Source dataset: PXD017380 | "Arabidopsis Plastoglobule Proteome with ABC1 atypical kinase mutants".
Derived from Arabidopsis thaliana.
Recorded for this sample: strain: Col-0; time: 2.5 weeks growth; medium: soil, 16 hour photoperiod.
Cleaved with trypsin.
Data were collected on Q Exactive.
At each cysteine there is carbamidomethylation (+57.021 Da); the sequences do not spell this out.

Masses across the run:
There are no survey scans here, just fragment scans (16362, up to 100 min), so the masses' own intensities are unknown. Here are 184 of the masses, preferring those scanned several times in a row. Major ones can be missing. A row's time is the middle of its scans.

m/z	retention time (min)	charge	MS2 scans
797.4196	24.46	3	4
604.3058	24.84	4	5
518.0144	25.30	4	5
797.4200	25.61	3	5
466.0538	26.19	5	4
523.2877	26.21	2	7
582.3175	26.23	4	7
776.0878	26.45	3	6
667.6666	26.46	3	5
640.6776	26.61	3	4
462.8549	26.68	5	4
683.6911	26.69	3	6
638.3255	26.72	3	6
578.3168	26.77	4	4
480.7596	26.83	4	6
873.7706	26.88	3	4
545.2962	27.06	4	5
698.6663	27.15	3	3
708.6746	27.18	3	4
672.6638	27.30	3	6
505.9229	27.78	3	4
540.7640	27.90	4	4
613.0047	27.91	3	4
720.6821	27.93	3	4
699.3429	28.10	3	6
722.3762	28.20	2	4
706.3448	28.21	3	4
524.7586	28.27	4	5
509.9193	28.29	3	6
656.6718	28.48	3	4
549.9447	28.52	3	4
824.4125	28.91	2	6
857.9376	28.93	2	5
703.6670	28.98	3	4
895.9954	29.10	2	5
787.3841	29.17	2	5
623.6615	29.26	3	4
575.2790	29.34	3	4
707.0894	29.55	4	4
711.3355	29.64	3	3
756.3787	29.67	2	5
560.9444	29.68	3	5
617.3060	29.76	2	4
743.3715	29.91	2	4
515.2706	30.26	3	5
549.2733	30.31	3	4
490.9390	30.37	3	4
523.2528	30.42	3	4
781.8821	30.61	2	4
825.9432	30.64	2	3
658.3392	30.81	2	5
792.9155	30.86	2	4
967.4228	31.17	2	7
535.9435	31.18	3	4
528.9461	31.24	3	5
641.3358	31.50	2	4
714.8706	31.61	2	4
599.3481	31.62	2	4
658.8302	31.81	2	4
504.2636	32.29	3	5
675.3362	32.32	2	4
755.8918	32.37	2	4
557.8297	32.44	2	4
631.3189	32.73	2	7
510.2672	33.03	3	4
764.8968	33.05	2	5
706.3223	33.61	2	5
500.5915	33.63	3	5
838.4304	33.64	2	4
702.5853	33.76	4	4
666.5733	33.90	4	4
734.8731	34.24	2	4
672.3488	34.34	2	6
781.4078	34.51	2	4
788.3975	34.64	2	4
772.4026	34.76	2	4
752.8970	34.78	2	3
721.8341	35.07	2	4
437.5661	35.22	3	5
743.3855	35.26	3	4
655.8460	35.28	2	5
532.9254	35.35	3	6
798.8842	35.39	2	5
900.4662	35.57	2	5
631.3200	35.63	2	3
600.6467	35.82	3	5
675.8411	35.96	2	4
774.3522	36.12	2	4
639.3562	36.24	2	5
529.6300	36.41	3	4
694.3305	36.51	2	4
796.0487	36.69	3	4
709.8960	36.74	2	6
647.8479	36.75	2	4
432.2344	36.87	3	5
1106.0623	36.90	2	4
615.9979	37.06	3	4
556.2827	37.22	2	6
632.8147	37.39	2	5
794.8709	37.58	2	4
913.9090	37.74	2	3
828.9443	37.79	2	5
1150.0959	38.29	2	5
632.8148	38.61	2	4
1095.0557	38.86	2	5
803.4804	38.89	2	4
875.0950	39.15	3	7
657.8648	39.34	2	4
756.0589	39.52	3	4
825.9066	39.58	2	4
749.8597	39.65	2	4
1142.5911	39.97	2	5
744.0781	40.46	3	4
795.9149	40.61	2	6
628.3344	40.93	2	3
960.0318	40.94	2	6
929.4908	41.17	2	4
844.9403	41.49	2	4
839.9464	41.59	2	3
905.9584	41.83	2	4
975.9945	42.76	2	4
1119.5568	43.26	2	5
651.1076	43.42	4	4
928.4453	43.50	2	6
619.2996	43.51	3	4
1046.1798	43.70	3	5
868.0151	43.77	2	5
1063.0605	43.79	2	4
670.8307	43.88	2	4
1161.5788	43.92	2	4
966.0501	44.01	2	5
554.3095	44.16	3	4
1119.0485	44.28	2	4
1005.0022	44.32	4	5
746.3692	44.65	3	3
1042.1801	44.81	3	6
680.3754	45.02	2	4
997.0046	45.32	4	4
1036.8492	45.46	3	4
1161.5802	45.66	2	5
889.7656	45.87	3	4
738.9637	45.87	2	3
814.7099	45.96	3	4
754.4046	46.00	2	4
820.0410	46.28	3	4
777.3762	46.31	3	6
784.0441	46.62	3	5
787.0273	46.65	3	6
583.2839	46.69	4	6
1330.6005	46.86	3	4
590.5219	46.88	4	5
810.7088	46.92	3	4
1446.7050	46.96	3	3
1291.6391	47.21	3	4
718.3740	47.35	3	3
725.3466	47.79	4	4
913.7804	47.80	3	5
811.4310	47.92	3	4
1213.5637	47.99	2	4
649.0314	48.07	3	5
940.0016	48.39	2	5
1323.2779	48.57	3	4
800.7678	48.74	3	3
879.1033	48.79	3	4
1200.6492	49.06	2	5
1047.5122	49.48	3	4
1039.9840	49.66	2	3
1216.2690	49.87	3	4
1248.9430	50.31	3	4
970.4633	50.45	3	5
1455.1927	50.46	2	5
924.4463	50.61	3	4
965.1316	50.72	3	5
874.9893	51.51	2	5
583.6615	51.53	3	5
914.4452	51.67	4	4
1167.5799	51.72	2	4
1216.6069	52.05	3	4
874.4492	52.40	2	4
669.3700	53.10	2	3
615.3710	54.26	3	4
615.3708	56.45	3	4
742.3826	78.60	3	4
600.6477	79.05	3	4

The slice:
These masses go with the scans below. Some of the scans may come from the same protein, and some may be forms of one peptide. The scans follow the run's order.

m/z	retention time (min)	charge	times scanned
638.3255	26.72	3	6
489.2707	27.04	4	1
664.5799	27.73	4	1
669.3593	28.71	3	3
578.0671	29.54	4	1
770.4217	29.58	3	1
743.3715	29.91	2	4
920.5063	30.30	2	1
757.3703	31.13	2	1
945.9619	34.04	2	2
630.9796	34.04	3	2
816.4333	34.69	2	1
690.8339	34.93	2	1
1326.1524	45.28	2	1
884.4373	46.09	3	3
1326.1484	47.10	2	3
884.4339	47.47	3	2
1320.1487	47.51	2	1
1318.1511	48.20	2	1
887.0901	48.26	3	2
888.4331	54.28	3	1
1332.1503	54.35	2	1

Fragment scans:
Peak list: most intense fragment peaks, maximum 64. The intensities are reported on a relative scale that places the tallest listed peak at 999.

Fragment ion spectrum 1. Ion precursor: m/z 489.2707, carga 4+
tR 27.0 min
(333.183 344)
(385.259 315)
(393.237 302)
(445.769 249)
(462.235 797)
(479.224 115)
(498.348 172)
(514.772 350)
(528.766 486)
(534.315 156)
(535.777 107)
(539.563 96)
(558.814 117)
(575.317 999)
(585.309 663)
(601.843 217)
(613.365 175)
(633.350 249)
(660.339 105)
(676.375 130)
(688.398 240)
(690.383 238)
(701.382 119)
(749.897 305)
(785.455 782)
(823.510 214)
Matches:
* VVEKPHNDHLPLLEASR - 99%
Fragment ions:
333.183 y(3)
393.237 y(7)^2
462.235 y(4)
528.766 b(9)^2
575.317 y(5)
585.309 b(10)^2
688.398 y(6)
690.383 b(6)
749.897 y(13)^2
785.455 y(7)

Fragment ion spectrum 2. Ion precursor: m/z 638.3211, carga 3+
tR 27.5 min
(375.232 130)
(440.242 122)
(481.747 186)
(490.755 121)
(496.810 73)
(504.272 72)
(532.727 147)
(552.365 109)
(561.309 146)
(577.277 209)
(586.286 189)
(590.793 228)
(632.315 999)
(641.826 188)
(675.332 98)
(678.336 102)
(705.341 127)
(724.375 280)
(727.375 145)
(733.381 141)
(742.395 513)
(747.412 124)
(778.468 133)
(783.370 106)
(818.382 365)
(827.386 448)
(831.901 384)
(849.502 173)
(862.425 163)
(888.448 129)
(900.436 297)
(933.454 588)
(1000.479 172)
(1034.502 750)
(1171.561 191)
Matches:
* HLNLTYHTAETQEDIK - 99%
Fragment ions:
481.747 b(8)-H2O^2
490.755 b(8)^2
504.272 y(4)
561.309 b(5)-H2O
577.277 y(10)-H2O^2
586.286 y(10)^2
590.793 b(10)^2
632.315 y(5)
705.341 b(12)^2
724.375 b(6)-H2O
733.381 y(6)
742.395 b(6)
818.382 b(14)-H2O^2
827.386 b(14)^2
831.901 y(14)^2
862.425 y(7)
888.448 y(15)^2
933.454 y(8)
1034.502 y(9)
1171.561 y(10)

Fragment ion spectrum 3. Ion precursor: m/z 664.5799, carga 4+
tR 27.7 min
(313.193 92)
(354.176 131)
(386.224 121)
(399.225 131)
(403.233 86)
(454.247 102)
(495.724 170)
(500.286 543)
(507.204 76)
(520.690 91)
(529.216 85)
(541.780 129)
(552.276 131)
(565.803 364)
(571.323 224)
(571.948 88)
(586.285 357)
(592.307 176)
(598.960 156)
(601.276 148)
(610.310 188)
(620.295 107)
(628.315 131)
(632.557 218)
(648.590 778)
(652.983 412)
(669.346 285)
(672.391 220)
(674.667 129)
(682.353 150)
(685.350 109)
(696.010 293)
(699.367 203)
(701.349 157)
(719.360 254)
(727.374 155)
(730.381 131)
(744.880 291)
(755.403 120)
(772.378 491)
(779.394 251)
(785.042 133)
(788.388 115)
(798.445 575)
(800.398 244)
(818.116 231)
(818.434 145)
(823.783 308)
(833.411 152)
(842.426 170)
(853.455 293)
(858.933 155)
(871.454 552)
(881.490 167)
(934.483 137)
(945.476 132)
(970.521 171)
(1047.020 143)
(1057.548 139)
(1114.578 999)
Matches:
* KLNDDM[Oxidation]KELDQNIHM[Oxidation]VQAPGAQK - 99%
Fragment ions:
354.176 internal QAPG
403.233 y(4)
495.724 b(8)^2
500.286 y(5)
541.780 y(10)^2
552.276 b(9)^2
571.323 y(6)
586.285 b(5)
598.960 y(16)^3
601.276 b(10)-NH3^2
632.557 y(22)^4
652.983 b(16)^3
682.353 y(7)-NH3
699.367 y(7)
719.360 y(13)^2
798.445 y(8)
833.411 y(15)^2
881.490 y(9)-CH4SO
945.476 y(9)

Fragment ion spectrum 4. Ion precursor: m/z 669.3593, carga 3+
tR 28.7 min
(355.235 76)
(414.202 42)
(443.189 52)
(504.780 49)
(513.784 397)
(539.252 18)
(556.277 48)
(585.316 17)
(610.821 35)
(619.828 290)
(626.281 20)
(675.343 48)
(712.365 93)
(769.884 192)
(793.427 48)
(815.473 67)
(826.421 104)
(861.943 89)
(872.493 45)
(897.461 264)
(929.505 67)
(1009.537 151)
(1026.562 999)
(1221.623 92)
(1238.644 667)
Matches:
* VIAAM[Dioxidation]VSNVEAMIRADRK - 20%
* VIAAMVSNVEAM[Dioxidation]IRADRK - 15%
Fragment ions for the leading candidate:
355.235 b(4)
826.421 y(14)^2
861.943 y(15)^2
872.493 y(7)-NH3
897.461 y(16)^2

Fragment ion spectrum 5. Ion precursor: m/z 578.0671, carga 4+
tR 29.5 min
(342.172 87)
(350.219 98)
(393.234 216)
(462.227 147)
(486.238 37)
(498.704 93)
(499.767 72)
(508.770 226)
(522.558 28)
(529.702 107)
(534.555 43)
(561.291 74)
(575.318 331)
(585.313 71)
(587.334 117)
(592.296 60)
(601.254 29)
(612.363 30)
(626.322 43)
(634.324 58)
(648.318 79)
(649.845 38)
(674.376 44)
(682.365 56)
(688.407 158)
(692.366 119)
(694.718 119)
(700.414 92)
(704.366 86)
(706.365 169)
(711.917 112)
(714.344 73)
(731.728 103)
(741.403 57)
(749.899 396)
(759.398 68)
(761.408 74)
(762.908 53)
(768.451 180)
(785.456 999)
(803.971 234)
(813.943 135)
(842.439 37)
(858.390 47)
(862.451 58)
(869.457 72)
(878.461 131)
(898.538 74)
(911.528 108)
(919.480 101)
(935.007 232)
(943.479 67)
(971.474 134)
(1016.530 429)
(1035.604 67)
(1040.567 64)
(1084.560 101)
Matches:
* VQNVIEKPHNDHLPLLEASR - 99%
Fragment ions:
342.172 b(3)
393.234 y(7)^2
462.227 y(4)
575.318 y(5)
601.254 internal PHNDH
688.407 y(6)
692.366 y(12)-H2O^2
694.718 y(18)^3
706.365 b(12)^2
749.899 y(13)^2
762.908 b(13)^2
785.456 y(7)
813.943 y(14)^2
869.457 y(15)-H2O^2
878.461 y(15)^2
898.538 y(8)
935.007 y(16)^2
1035.604 y(9)

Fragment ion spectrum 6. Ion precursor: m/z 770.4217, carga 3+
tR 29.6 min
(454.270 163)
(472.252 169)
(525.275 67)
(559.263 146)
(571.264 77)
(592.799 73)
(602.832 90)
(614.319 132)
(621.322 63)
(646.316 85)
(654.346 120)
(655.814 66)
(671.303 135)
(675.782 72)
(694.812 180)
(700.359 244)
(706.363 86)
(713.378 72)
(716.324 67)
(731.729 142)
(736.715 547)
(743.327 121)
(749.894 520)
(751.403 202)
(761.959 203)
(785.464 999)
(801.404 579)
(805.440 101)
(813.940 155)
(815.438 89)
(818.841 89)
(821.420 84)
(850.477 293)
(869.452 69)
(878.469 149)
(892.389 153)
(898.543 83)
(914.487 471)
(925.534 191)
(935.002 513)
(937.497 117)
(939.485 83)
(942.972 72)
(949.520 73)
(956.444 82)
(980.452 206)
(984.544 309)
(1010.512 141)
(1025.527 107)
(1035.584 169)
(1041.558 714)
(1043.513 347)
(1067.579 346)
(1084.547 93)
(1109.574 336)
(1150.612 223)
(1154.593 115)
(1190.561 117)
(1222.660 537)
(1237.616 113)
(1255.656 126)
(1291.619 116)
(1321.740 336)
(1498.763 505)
The same neutral mass as scan 5, at another charge and at about the same time. Shared peaks include that scan's b(12)^2, y(7), y(8), y(9), y(13)^2, y(14)^2, y(15)^2 and y(16)^2.
Matches:
* VQNVIEKPHNDHLPLLEASR - 99%
Fragment ions:
706.363 b(12)^2
749.894 y(13)^2
785.464 y(7)
805.440 y(14)-NH3^2
813.940 y(14)^2
869.452 y(15)-H2O^2
878.469 y(15)^2
898.543 y(8)
935.002 y(16)^2
984.544 y(17)^2
1035.584 y(9)
1041.558 y(18)^2
1150.612 y(10)
1498.763 y(13)

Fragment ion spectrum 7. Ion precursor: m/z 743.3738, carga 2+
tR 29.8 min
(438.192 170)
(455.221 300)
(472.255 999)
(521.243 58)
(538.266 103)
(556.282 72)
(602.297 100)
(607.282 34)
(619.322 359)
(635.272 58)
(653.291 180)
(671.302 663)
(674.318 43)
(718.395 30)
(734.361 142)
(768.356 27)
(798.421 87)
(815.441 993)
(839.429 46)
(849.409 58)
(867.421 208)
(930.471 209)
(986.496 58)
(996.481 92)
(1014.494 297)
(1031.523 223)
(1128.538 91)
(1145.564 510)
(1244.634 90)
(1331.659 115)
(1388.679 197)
Matches:
* PGSVNTDPVFPNNK - 99%
Fragment ions:
438.192 b(5)-NH3
455.221 b(5)
472.255 y(4)
538.266 b(6)-H2O
556.282 b(6)
602.297 y(5)-NH3
619.322 y(5)
653.291 b(7)-H2O
671.302 b(7)
718.395 y(6)
734.361 prec-H2O^2
768.356 b(8)
798.421 y(7)-NH3
815.441 y(7)
839.429 a(9)
849.409 b(9)-H2O
867.421 b(9)
930.471 y(8)
986.496 a(10)
996.481 b(10)-H2O
1014.494 b(10)
1031.523 y(9)
1128.538 y(10)-NH3
1145.564 y(10)
1244.634 y(11)
1331.659 y(12)
1388.679 y(13)

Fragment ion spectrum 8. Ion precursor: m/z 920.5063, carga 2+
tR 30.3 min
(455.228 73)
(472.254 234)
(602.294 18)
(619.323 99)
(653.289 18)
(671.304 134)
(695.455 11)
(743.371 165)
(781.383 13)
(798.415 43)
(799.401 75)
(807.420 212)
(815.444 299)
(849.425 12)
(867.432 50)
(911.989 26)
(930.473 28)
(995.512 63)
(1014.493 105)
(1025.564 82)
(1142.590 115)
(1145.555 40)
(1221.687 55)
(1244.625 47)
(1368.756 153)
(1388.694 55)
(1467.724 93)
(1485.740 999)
Against scan 7, this peptide measures about 354.27 Da heavier. The peaks in common include that scan's y(4), y(5), y(7), y(8), y(10), y(11) and y(13). Moved by the same mass: scan 7's b(7) to 1025.564 (b(10) here), b(9) to 1221.687 (b(12) here), b(10) to 1368.756 (b(13) here).
Matches:
* IIKPGSVNTDPVFPNNK - 99%
Fragment ions:
455.228 y(4)-NH3
472.254 y(4)
602.294 y(5)-NH3
619.323 y(5)
695.455 b(7)
743.371 y(14)^2
798.415 y(7)-NH3
807.420 y(15)^2
815.444 y(7)
911.989 prec-NH3^2
930.473 y(8)
1014.493 y(9)-NH3
1025.564 b(10)
1145.555 y(10)
1221.687 b(12)
1244.625 y(11)
1368.756 b(13)
1388.694 y(13)
1467.724 y(14)-H2O
1485.740 y(14)

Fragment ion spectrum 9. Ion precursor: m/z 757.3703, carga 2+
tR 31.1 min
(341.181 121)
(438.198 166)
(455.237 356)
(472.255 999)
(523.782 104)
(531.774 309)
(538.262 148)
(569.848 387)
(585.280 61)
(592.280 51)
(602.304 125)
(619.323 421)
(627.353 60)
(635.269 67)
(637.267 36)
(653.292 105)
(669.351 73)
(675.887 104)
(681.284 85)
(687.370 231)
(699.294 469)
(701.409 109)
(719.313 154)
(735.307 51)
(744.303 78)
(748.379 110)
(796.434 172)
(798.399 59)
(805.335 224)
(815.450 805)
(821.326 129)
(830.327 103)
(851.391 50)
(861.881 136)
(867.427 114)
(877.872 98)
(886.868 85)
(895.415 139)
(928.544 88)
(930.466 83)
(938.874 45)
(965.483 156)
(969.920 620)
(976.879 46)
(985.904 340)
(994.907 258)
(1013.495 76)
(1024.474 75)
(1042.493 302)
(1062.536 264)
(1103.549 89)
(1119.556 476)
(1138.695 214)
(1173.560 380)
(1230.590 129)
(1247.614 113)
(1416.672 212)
Matches:
* PGSVNT[Formyl]DPVFPNNK - 40%
Fragment ions:
341.181 b(4)
438.198 b(5)-NH3
472.255 y(4)
602.304 y(5)-NH3
619.323 y(5)
681.284 b(7)-H2O
699.294 b(7)
798.399 y(7)-NH3
815.450 y(7)
867.427 a(9)
895.415 b(9)
930.466 y(8)
1024.474 b(10)-H2O
1042.493 b(10)
1173.560 y(10)
1416.672 y(13)

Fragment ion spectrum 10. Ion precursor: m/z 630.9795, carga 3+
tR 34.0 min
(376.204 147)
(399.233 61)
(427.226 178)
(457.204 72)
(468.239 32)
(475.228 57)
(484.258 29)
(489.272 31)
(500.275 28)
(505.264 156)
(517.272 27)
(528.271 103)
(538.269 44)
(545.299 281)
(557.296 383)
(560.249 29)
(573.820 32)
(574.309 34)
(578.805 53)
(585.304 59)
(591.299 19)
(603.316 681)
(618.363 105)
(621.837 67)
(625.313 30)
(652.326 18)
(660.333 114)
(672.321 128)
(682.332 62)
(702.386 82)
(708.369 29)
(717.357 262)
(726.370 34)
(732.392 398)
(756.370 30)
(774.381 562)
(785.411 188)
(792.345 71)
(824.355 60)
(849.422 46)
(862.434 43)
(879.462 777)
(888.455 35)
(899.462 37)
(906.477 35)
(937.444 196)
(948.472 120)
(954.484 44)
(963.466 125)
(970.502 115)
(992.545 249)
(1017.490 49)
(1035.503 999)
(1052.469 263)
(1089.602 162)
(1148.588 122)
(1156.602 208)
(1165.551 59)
Matches:
* AVEVEPTIDYGGGGGIGGDK - 99%
Fragment ions:
399.233 b(4)
489.272 y(5)
500.275 a(5)
528.271 b(5)
585.304 y(7)-H2O
603.316 y(7)
660.333 y(8)
682.332 y(15)^2
708.369 b(7)-H2O
717.357 y(9)
726.370 b(7)
756.370 y(10)-H2O
774.381 y(10)
937.444 y(11)
954.484 b(9)
1052.469 y(12)
1165.551 y(13)
Probably mixed in: NIANM[Oxidation]VPPFDK/2 at m/z 631.32, with b(5) 560.249, y(6) 702.386, y(7) 849.422, y(8) 963.466

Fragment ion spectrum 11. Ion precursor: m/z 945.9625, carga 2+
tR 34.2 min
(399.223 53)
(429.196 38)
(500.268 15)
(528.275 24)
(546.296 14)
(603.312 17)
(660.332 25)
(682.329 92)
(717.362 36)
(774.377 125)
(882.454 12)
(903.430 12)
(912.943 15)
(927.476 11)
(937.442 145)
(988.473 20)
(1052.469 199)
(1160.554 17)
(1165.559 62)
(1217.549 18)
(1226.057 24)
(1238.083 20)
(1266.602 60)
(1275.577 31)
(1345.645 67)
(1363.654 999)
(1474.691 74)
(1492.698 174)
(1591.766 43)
The same neutral mass as scan 10, at another charge and at about the same time. Recurring here: that scan's y(7), y(8), y(9), y(10), y(11), y(12), y(13) and y(15)^2.
Matches:
* AVEVEPTIDYGGGGGIGGDK - 99%
Fragment ions:
399.223 b(4)
528.275 b(5)
546.296 y(6)
603.312 y(7)
660.332 y(8)
682.329 y(15)^2
717.362 y(9)
774.377 y(10)
937.442 y(11)
1052.469 y(12)
1165.559 y(13)
1266.602 y(14)
1345.645 b(14)
1363.654 y(15)
1474.691 y(16)-H2O
1492.698 y(16)
1591.766 y(17)

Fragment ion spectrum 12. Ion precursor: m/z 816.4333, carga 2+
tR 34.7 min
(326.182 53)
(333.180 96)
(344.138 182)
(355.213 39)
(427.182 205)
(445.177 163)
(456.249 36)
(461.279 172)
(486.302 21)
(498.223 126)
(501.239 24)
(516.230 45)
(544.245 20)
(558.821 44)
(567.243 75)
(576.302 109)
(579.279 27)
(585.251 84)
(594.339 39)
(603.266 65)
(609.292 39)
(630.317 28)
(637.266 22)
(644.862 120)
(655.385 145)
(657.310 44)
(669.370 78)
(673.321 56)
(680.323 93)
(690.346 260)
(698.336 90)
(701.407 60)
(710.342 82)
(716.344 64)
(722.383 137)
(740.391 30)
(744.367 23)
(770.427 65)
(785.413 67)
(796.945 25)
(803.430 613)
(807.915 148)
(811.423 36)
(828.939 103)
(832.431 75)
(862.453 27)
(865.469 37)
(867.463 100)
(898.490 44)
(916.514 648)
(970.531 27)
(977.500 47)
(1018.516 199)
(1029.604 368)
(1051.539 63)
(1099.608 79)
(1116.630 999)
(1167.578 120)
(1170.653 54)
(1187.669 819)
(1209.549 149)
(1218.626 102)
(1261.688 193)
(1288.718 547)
Matches:
* DDLTASLILNDKGEK - 99%
Fragment ions:
333.180 y(3)
427.182 b(4)-H2O
456.249 internal ILND
461.279 y(4)
498.223 b(5)-H2O
516.230 b(5)
558.821 y(10)^2
576.302 y(5)
585.251 b(6)-H2O
594.339 y(11)^2
603.266 b(6)
644.862 y(12)^2
673.321 y(6)-NH3
690.346 y(6)
698.336 b(7)-H2O
701.407 y(13)^2
716.344 b(7)
785.413 y(7)-H2O
803.430 y(7)
807.915 prec-NH3^2
811.423 b(8)-H2O
916.514 y(8)
1029.604 y(9)
1099.608 y(10)-NH3
1116.630 y(10)
1170.653 y(11)-NH3
1187.669 y(11)
1288.718 y(12)

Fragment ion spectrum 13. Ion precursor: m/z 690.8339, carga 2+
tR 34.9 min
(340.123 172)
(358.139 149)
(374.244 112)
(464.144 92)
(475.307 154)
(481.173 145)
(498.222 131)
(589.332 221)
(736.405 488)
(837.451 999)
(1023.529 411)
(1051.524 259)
Matches:
* ENNWTFNTNLK - 99%
Fragment ions:
340.123 b(3)-H2O
358.139 b(3)
374.244 y(3)
589.332 y(5)
736.405 y(6)
837.451 y(7)
1023.529 y(8)

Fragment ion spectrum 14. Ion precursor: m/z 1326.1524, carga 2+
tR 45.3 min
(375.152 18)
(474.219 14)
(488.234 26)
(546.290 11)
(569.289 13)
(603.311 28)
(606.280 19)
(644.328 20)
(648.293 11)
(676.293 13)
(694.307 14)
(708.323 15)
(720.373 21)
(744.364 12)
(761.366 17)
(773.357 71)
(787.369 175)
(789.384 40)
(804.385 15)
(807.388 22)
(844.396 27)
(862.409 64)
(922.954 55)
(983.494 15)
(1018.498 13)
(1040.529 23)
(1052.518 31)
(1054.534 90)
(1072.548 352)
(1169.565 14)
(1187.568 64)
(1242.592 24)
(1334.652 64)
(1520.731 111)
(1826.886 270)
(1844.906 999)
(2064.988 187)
Matches:
* LTGTDVGYPGGLWFDPLGW[Oxidation]GSGSPAK - 40%
Fragment ions:
375.152 internal TGTD
488.234 b(5)
546.290 y(6)
569.289 b(6)-H2O
603.311 y(7)
644.328 b(7)
787.369 y(8)-H2O
789.384 b(8)-H2O
807.388 b(8)
844.396 y(9)-H2O
862.409 y(9)
922.954 y(18)^2
1018.498 b(11)
1054.534 y(11)-H2O
1072.548 y(11)
1169.565 y(12)-H2O
1187.568 y(12)
1334.652 y(13)
1520.731 y(14)
1826.886 y(18)-H2O
1844.906 y(18)
2064.988 y(20)

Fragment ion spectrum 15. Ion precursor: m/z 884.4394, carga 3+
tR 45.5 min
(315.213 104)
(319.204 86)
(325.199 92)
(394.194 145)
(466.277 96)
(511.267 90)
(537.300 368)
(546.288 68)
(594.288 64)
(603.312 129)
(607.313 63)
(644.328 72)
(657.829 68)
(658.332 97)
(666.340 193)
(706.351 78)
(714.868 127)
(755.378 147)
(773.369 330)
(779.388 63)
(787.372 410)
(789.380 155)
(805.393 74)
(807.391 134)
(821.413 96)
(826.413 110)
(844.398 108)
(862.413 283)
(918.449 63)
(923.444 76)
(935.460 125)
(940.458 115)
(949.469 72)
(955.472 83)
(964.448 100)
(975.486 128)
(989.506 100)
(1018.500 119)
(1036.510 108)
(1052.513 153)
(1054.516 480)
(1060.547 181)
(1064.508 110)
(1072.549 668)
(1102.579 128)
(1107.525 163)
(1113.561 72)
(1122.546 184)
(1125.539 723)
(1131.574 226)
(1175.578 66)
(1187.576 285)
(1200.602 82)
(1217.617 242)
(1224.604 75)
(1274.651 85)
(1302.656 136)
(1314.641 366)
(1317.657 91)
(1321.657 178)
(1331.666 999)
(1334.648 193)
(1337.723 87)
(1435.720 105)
Matches:
* LTGTDVGYPGGLWFDPLGW[Oxidation]GSGSPAK - 40%
Fragment ions:
394.194 y(8)-H2O^2
511.267 internal PGGLW
546.288 y(6)
594.288 y(12)^2
603.312 y(7)
644.328 b(7)
787.372 y(8)-H2O
789.380 b(8)-H2O
805.393 y(8)
807.391 b(8)
844.398 y(9)-H2O
862.413 y(9)
975.486 y(10)
1018.500 b(11)
1072.549 y(11)
1113.561 b(12)-H2O
1131.574 b(12)
1187.576 y(12)
1317.657 b(13)
1334.648 y(13)

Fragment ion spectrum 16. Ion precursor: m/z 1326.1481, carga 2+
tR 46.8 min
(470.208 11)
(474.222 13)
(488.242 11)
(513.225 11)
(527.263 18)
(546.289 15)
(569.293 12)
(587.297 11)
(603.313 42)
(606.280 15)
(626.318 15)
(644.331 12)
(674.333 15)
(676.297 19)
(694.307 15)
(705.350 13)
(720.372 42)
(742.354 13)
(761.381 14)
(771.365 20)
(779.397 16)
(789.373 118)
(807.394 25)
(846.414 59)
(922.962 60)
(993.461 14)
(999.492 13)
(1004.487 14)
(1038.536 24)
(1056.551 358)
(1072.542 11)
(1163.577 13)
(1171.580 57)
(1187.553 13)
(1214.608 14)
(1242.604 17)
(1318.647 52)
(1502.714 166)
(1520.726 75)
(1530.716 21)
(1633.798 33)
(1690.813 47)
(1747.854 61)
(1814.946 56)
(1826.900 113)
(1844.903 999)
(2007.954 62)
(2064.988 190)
Matches:
* LTGTDVGYPGGLW[Oxidation]FDPLGWGSGSPAK - 90%
Fragment ions:
488.242 b(5)
527.263 internal PGGLW[Oxidation]
546.289 y(6)
569.293 b(6)-H2O
587.297 b(6)
603.313 y(7)
626.318 b(7)-H2O
644.331 b(7)
674.333 internal PGGLW[Oxidation]F
779.397 a(8)
789.373 b(8)-H2O
807.394 b(8)
846.414 y(9)
922.962 y(18)^2
1004.487 y(19)^2
1038.536 y(11)-H2O
1056.551 y(11)
1171.580 y(12)
1318.647 y(13)
1502.714 y(14)-H2O
1520.726 y(14)
1633.798 y(15)
1690.813 y(16)
1747.854 y(17)
1826.900 y(18)-H2O
1844.903 y(18)
2007.954 y(19)
2064.988 y(20)

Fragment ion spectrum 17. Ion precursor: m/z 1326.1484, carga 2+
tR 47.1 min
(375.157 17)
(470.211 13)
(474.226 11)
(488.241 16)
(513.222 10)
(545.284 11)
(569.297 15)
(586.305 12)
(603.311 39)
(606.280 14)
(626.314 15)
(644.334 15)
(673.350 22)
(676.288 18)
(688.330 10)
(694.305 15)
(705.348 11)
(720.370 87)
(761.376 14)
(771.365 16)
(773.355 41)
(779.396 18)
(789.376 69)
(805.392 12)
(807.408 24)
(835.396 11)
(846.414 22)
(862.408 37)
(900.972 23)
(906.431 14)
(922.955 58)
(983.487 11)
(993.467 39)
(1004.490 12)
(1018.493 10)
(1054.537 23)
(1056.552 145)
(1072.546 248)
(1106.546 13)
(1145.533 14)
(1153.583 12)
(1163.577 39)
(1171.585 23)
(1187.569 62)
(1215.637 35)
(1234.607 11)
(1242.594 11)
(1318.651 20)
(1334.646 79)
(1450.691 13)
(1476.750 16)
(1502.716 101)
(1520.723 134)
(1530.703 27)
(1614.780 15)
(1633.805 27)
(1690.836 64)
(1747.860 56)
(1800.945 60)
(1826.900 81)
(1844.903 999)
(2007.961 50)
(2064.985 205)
Same precursor as scan 16 and at about the same time. A modification may sit on another residue here, which would move the fragments between the two sites. Shared peaks include that scan's y(15), y(16), y(17), y(18), y(18)^2, y(19), y(19)^2 and y(20).
Matches:
* LTGTDVGYPGGLWFDPLGW[Oxidation]GSGSPAK - 70%
Fragment ions:
488.241 b(5)
569.297 b(6)-H2O
603.311 y(7)
626.314 b(7)-H2O
644.334 b(7)
789.376 b(8)-H2O
805.392 y(8)
862.408 y(9)
922.955 y(18)^2
1004.490 y(19)^2
1018.493 b(11)
1054.537 y(11)-H2O
1072.546 y(11)
1187.569 y(12)
1334.646 y(13)
1502.716 y(14)-H2O
1520.723 y(14)
1633.805 y(15)
1690.836 y(16)
1747.860 y(17)
1826.900 y(18)-H2O
1844.903 y(18)
2007.961 y(19)
2064.985 y(20)

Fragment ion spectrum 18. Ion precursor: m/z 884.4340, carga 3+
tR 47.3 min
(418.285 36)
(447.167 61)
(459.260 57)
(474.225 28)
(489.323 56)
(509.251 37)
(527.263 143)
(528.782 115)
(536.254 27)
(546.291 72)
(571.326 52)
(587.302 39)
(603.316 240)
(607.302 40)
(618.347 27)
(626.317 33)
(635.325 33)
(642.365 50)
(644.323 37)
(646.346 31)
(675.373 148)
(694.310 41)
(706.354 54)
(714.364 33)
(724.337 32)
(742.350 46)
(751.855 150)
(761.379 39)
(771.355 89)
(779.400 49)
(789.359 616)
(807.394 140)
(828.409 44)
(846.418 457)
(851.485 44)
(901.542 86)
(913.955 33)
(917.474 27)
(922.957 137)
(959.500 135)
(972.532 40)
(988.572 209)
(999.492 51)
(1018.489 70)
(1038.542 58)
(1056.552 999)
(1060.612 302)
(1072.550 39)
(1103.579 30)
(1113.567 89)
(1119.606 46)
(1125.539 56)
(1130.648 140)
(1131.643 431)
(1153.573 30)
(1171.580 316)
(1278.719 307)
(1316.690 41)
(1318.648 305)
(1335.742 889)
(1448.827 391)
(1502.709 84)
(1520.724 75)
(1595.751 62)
The same neutral mass as scan 16, at another charge. Shared peaks include scan 16's y(6), y(7), y(9), y(11), y(12), y(13), y(14) and y(18)^2.
Matches:
* LTGTDVGYPGGLW[Oxidation]FDPLGWGSGSPAK - 90%
Fragment ions:
459.260 y(5)
527.263 internal PGGLW[Oxidation]
528.782 y(11)^2
546.291 y(6)
587.302 b(6)
603.316 y(7)
626.317 b(7)-H2O
644.323 b(7)
751.855 y(14)-H2O^2
779.400 a(8)
807.394 b(8)
828.409 y(9)-H2O
846.418 y(9)
913.955 y(18)-H2O^2
922.957 y(18)^2
959.500 y(10)
1018.489 b(11)
1038.542 y(11)-H2O
1056.552 y(11)
1113.567 b(12)-H2O
1153.573 y(12)-H2O
1171.580 y(12)
1318.648 y(13)
1502.709 y(14)-H2O
1520.724 y(14)
1595.751 b(15)

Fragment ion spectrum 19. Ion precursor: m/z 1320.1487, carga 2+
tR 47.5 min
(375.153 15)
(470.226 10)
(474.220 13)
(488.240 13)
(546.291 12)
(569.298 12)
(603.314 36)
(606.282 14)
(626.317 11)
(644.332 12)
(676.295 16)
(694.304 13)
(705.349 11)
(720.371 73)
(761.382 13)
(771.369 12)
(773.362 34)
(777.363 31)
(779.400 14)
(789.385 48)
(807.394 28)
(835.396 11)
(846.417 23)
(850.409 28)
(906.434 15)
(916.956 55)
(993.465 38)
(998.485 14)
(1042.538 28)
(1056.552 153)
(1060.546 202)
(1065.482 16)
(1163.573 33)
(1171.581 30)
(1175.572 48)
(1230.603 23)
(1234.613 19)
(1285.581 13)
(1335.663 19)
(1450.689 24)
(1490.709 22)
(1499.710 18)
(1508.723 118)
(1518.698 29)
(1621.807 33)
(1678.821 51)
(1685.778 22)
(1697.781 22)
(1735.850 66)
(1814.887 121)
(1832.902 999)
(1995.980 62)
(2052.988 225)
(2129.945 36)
Against scan 18, this peptide measures about 12.00 Da lighter. Recurring here: scan 18's b(7), b(8), y(6) and y(7). Moved by the same mass, divided by the ion's charge: that scan's y(14) to 1508.723, y(18)^2 to 916.956.
Matches:
* LTGTDVGYPGGLWFDPLGW[Trp->Kynurenin]GSGSPAK - 70%
* LTGTDVGYPGGLW[Trp->Kynurenin]FDPLGWGSGSPAK - 10%
Fragment ions for the leading candidate:
375.153 internal TGTD
470.226 b(5)-H2O
488.240 b(5)
546.291 y(6)
569.298 b(6)-H2O
603.314 y(7)
626.317 b(7)-H2O
644.332 b(7)
779.400 a(8)
789.385 b(8)-H2O
807.394 b(8)
850.409 y(9)
916.956 y(18)^2
998.485 y(19)^2
1042.538 y(11)-H2O
1060.546 y(11)
1175.572 y(12)
1490.709 y(14)-H2O
1508.723 y(14)
1621.807 y(15)
1678.821 y(16)
1735.850 y(17)
1814.887 y(18)-H2O
1832.902 y(18)
1995.980 y(19)
2052.988 y(20)

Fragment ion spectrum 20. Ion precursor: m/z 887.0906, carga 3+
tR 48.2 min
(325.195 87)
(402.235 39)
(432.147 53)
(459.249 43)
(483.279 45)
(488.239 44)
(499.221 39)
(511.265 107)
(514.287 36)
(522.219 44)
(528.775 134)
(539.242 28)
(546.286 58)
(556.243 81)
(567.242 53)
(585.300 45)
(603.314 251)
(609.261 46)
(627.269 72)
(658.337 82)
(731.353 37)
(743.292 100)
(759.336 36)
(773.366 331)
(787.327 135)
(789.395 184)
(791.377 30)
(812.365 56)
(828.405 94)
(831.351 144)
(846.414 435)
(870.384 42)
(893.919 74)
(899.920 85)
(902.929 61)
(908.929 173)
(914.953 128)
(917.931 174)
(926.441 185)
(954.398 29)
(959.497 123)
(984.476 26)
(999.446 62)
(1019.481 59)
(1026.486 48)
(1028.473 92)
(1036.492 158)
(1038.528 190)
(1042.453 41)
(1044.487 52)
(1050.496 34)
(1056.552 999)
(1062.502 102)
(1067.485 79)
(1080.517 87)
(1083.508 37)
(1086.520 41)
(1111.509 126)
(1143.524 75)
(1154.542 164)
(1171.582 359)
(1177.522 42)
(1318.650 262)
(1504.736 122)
Matches: no reliable match

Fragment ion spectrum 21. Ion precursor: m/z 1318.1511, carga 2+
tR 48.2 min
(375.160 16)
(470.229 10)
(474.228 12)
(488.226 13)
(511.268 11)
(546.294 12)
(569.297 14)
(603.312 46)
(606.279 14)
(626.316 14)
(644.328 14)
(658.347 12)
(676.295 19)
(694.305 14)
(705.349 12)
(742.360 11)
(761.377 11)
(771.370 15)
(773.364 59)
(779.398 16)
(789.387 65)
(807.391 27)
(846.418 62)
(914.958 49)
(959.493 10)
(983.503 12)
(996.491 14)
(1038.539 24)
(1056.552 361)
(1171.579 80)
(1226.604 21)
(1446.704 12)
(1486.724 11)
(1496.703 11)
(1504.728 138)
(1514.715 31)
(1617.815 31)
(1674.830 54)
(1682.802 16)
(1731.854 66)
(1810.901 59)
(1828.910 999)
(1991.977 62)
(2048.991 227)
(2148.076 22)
Compared with scan 18, this peptide measures about 15.99 Da lighter. The peaks in common include that scan's b(7), b(8), y(6), y(7), y(9), y(10), y(11) and y(12). Moved by the same mass, divided by the ion's charge: that scan's y(14) to 1504.728, y(18)^2 to 914.958.
Matches:
* LTGTDVGYPGGLWFDPLGWGSGSPAK - 99%
Fragment ions:
470.229 b(5)-H2O
511.268 internal PGGLW
546.294 y(6)
569.297 b(6)-H2O
603.312 y(7)
626.316 b(7)-H2O
644.328 b(7)
779.398 a(8)
789.387 y(8)
807.391 b(8)
846.418 y(9)
914.958 y(18)^2
959.493 y(10)
996.491 y(19)^2
1038.539 y(11)-H2O
1056.552 y(11)
1171.579 y(12)
1446.704 b(14)-H2O
1486.724 y(14)-H2O
1504.728 y(14)
1617.815 y(15)
1674.830 y(16)
1731.854 y(17)
1810.901 y(18)-H2O
1828.910 y(18)
1991.977 y(19)
2048.991 y(20)
2148.076 y(21)

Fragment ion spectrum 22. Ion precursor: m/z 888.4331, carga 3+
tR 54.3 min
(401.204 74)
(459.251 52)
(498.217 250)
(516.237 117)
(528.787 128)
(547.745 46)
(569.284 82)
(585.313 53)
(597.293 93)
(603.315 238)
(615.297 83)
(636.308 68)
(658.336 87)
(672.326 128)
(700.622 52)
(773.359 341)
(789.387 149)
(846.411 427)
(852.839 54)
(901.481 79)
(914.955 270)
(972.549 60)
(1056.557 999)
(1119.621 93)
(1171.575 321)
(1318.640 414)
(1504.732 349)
Compared with scan 21, the neutral mass is about 27.99 Da heavier. The peaks in common include scan 21's y(7), y(8), y(9), y(11), y(12), y(14) and y(18)^2. Shifted by that mass: that scan's b(7) to 672.326.
Matches:
* [Formyl]-LTGTDVGYPGGLWFDPLGWGSGSPAK - 60%
* LT[Formyl]GTDVGYPGGLWFDPLGWGSGSPAK - 15%
* LTGT[Formyl]DVGYPGGLWFDPLGWGSGSPAK - 15%
Fragment ions for the leading candidate:
401.204 b(4)
459.251 y(5)
498.217 b(5)-H2O
516.237 b(5)
528.787 y(11)^2
597.293 b(6)-H2O
603.315 y(7)
615.297 b(6)
658.336 internal PGGLWF
672.326 b(7)
789.387 y(8)
846.411 y(9)
914.955 y(18)^2
1056.557 y(11)
1171.575 y(12)
1318.640 y(13)
1504.732 y(14)

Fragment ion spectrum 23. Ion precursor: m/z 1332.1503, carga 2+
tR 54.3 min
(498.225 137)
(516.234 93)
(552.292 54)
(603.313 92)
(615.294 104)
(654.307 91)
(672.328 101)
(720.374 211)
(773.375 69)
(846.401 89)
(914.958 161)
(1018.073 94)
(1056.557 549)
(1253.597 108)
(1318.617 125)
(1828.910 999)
Matches:
* [Formyl]-LTGTDVGYPGGLWFDPLGWGSGSPAK - 30%
Fragment ions:
498.225 b(5)-H2O
516.234 b(5)
603.313 y(7)
615.294 b(6)
654.307 b(7)-H2O
672.328 b(7)
846.401 y(9)
914.958 y(18)^2
1056.557 y(11)
1318.617 y(13)
1828.910 y(18)

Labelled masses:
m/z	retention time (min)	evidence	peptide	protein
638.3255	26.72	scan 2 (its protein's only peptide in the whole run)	HLNLTYHTAETQEDIK	At5g53850 (rests on one peptide)
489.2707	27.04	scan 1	VVEKPHNDHLPLLEASR	a variant or close relative of hypothetical protein (A0A654FJC0)
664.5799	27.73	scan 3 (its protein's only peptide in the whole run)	KLNDDM[Oxidation]KELDQNIHM[Oxidation]VQAPGAQK	RPL24C (rests on one peptide)
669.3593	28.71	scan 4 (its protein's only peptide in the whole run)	VIAAM[Dioxidation]VSNVEAMIRADRK (only a guess)	At5g53850, if the peptide is right (rests on one peptide)
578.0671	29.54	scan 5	VQNVIEKPHNDHLPLLEASR	hypothetical protein (A0A654FJC0)
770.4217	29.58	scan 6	VQNVIEKPHNDHLPLLEASR	hypothetical protein (A0A654FJC0)
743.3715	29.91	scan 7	PGSVNTDPVFPNNK	LHCA2
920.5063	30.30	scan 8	IIKPGSVNTDPVFPNNK	LHCA2
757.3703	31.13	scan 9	PGSVNT[Formyl]DPVFPNNK (only a guess)	LHCA2, if the peptide is right
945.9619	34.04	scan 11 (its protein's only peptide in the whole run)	AVEVEPTIDYGGGGGIGGDK	FAX2 (rests on one peptide)
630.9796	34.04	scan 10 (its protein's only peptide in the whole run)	AVEVEPTIDYGGGGGIGGDK	FAX2 (rests on one peptide)
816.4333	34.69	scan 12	DDLTASLILNDKGEK	VDAC3
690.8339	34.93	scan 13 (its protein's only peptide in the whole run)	ENNWTFNTNLK	OEP21A (rests on one peptide)
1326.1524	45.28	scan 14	LTGTDVGYPGGLWFDPLGW[Oxidation]GSGSPAK (only a guess)	LHCA2, if the peptide is right
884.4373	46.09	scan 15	LTGTDVGYPGGLWFDPLGW[Oxidation]GSGSPAK (only a guess)	LHCA2, if the peptide is right
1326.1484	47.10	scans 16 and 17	LTGTDVGYPGGLW[Oxidation]FDPLGWGSGSPAK	LHCA2
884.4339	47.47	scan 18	LTGTDVGYPGGLW[Oxidation]FDPLGWGSGSPAK	LHCA2
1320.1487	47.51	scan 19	LTGTDVGYPGGLWFDPLGW[Trp->Kynurenin]GSGSPAK (site uncertain)	LHCA2
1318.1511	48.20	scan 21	LTGTDVGYPGGLWFDPLGWGSGSPAK	LHCA2
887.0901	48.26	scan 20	unassigned	-
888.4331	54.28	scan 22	[Formyl]-LTGTDVGYPGGLWFDPLGWGSGSPAK (site uncertain)	LHCA2
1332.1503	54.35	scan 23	[Formyl]-LTGTDVGYPGGLWFDPLGWGSGSPAK (only a guess)	LHCA2, if the peptide is right

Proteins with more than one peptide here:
- Scans 1, 5 and 6: 2 peptides of hypothetical protein (AN1_LOCUS16367, A0A654FJC0) or of its close relatives.
- Scans 7, 8, 16, 18, 19, 21 and 22: 3 peptides of Photosystem I chlorophyll a/b-binding protein 2, chloroplastic (LHCA2, Q9SYW8). These scans cover residues 159-201 of its 257 residues. Scans 9, 14, 15, 17 and 23 may belong here too.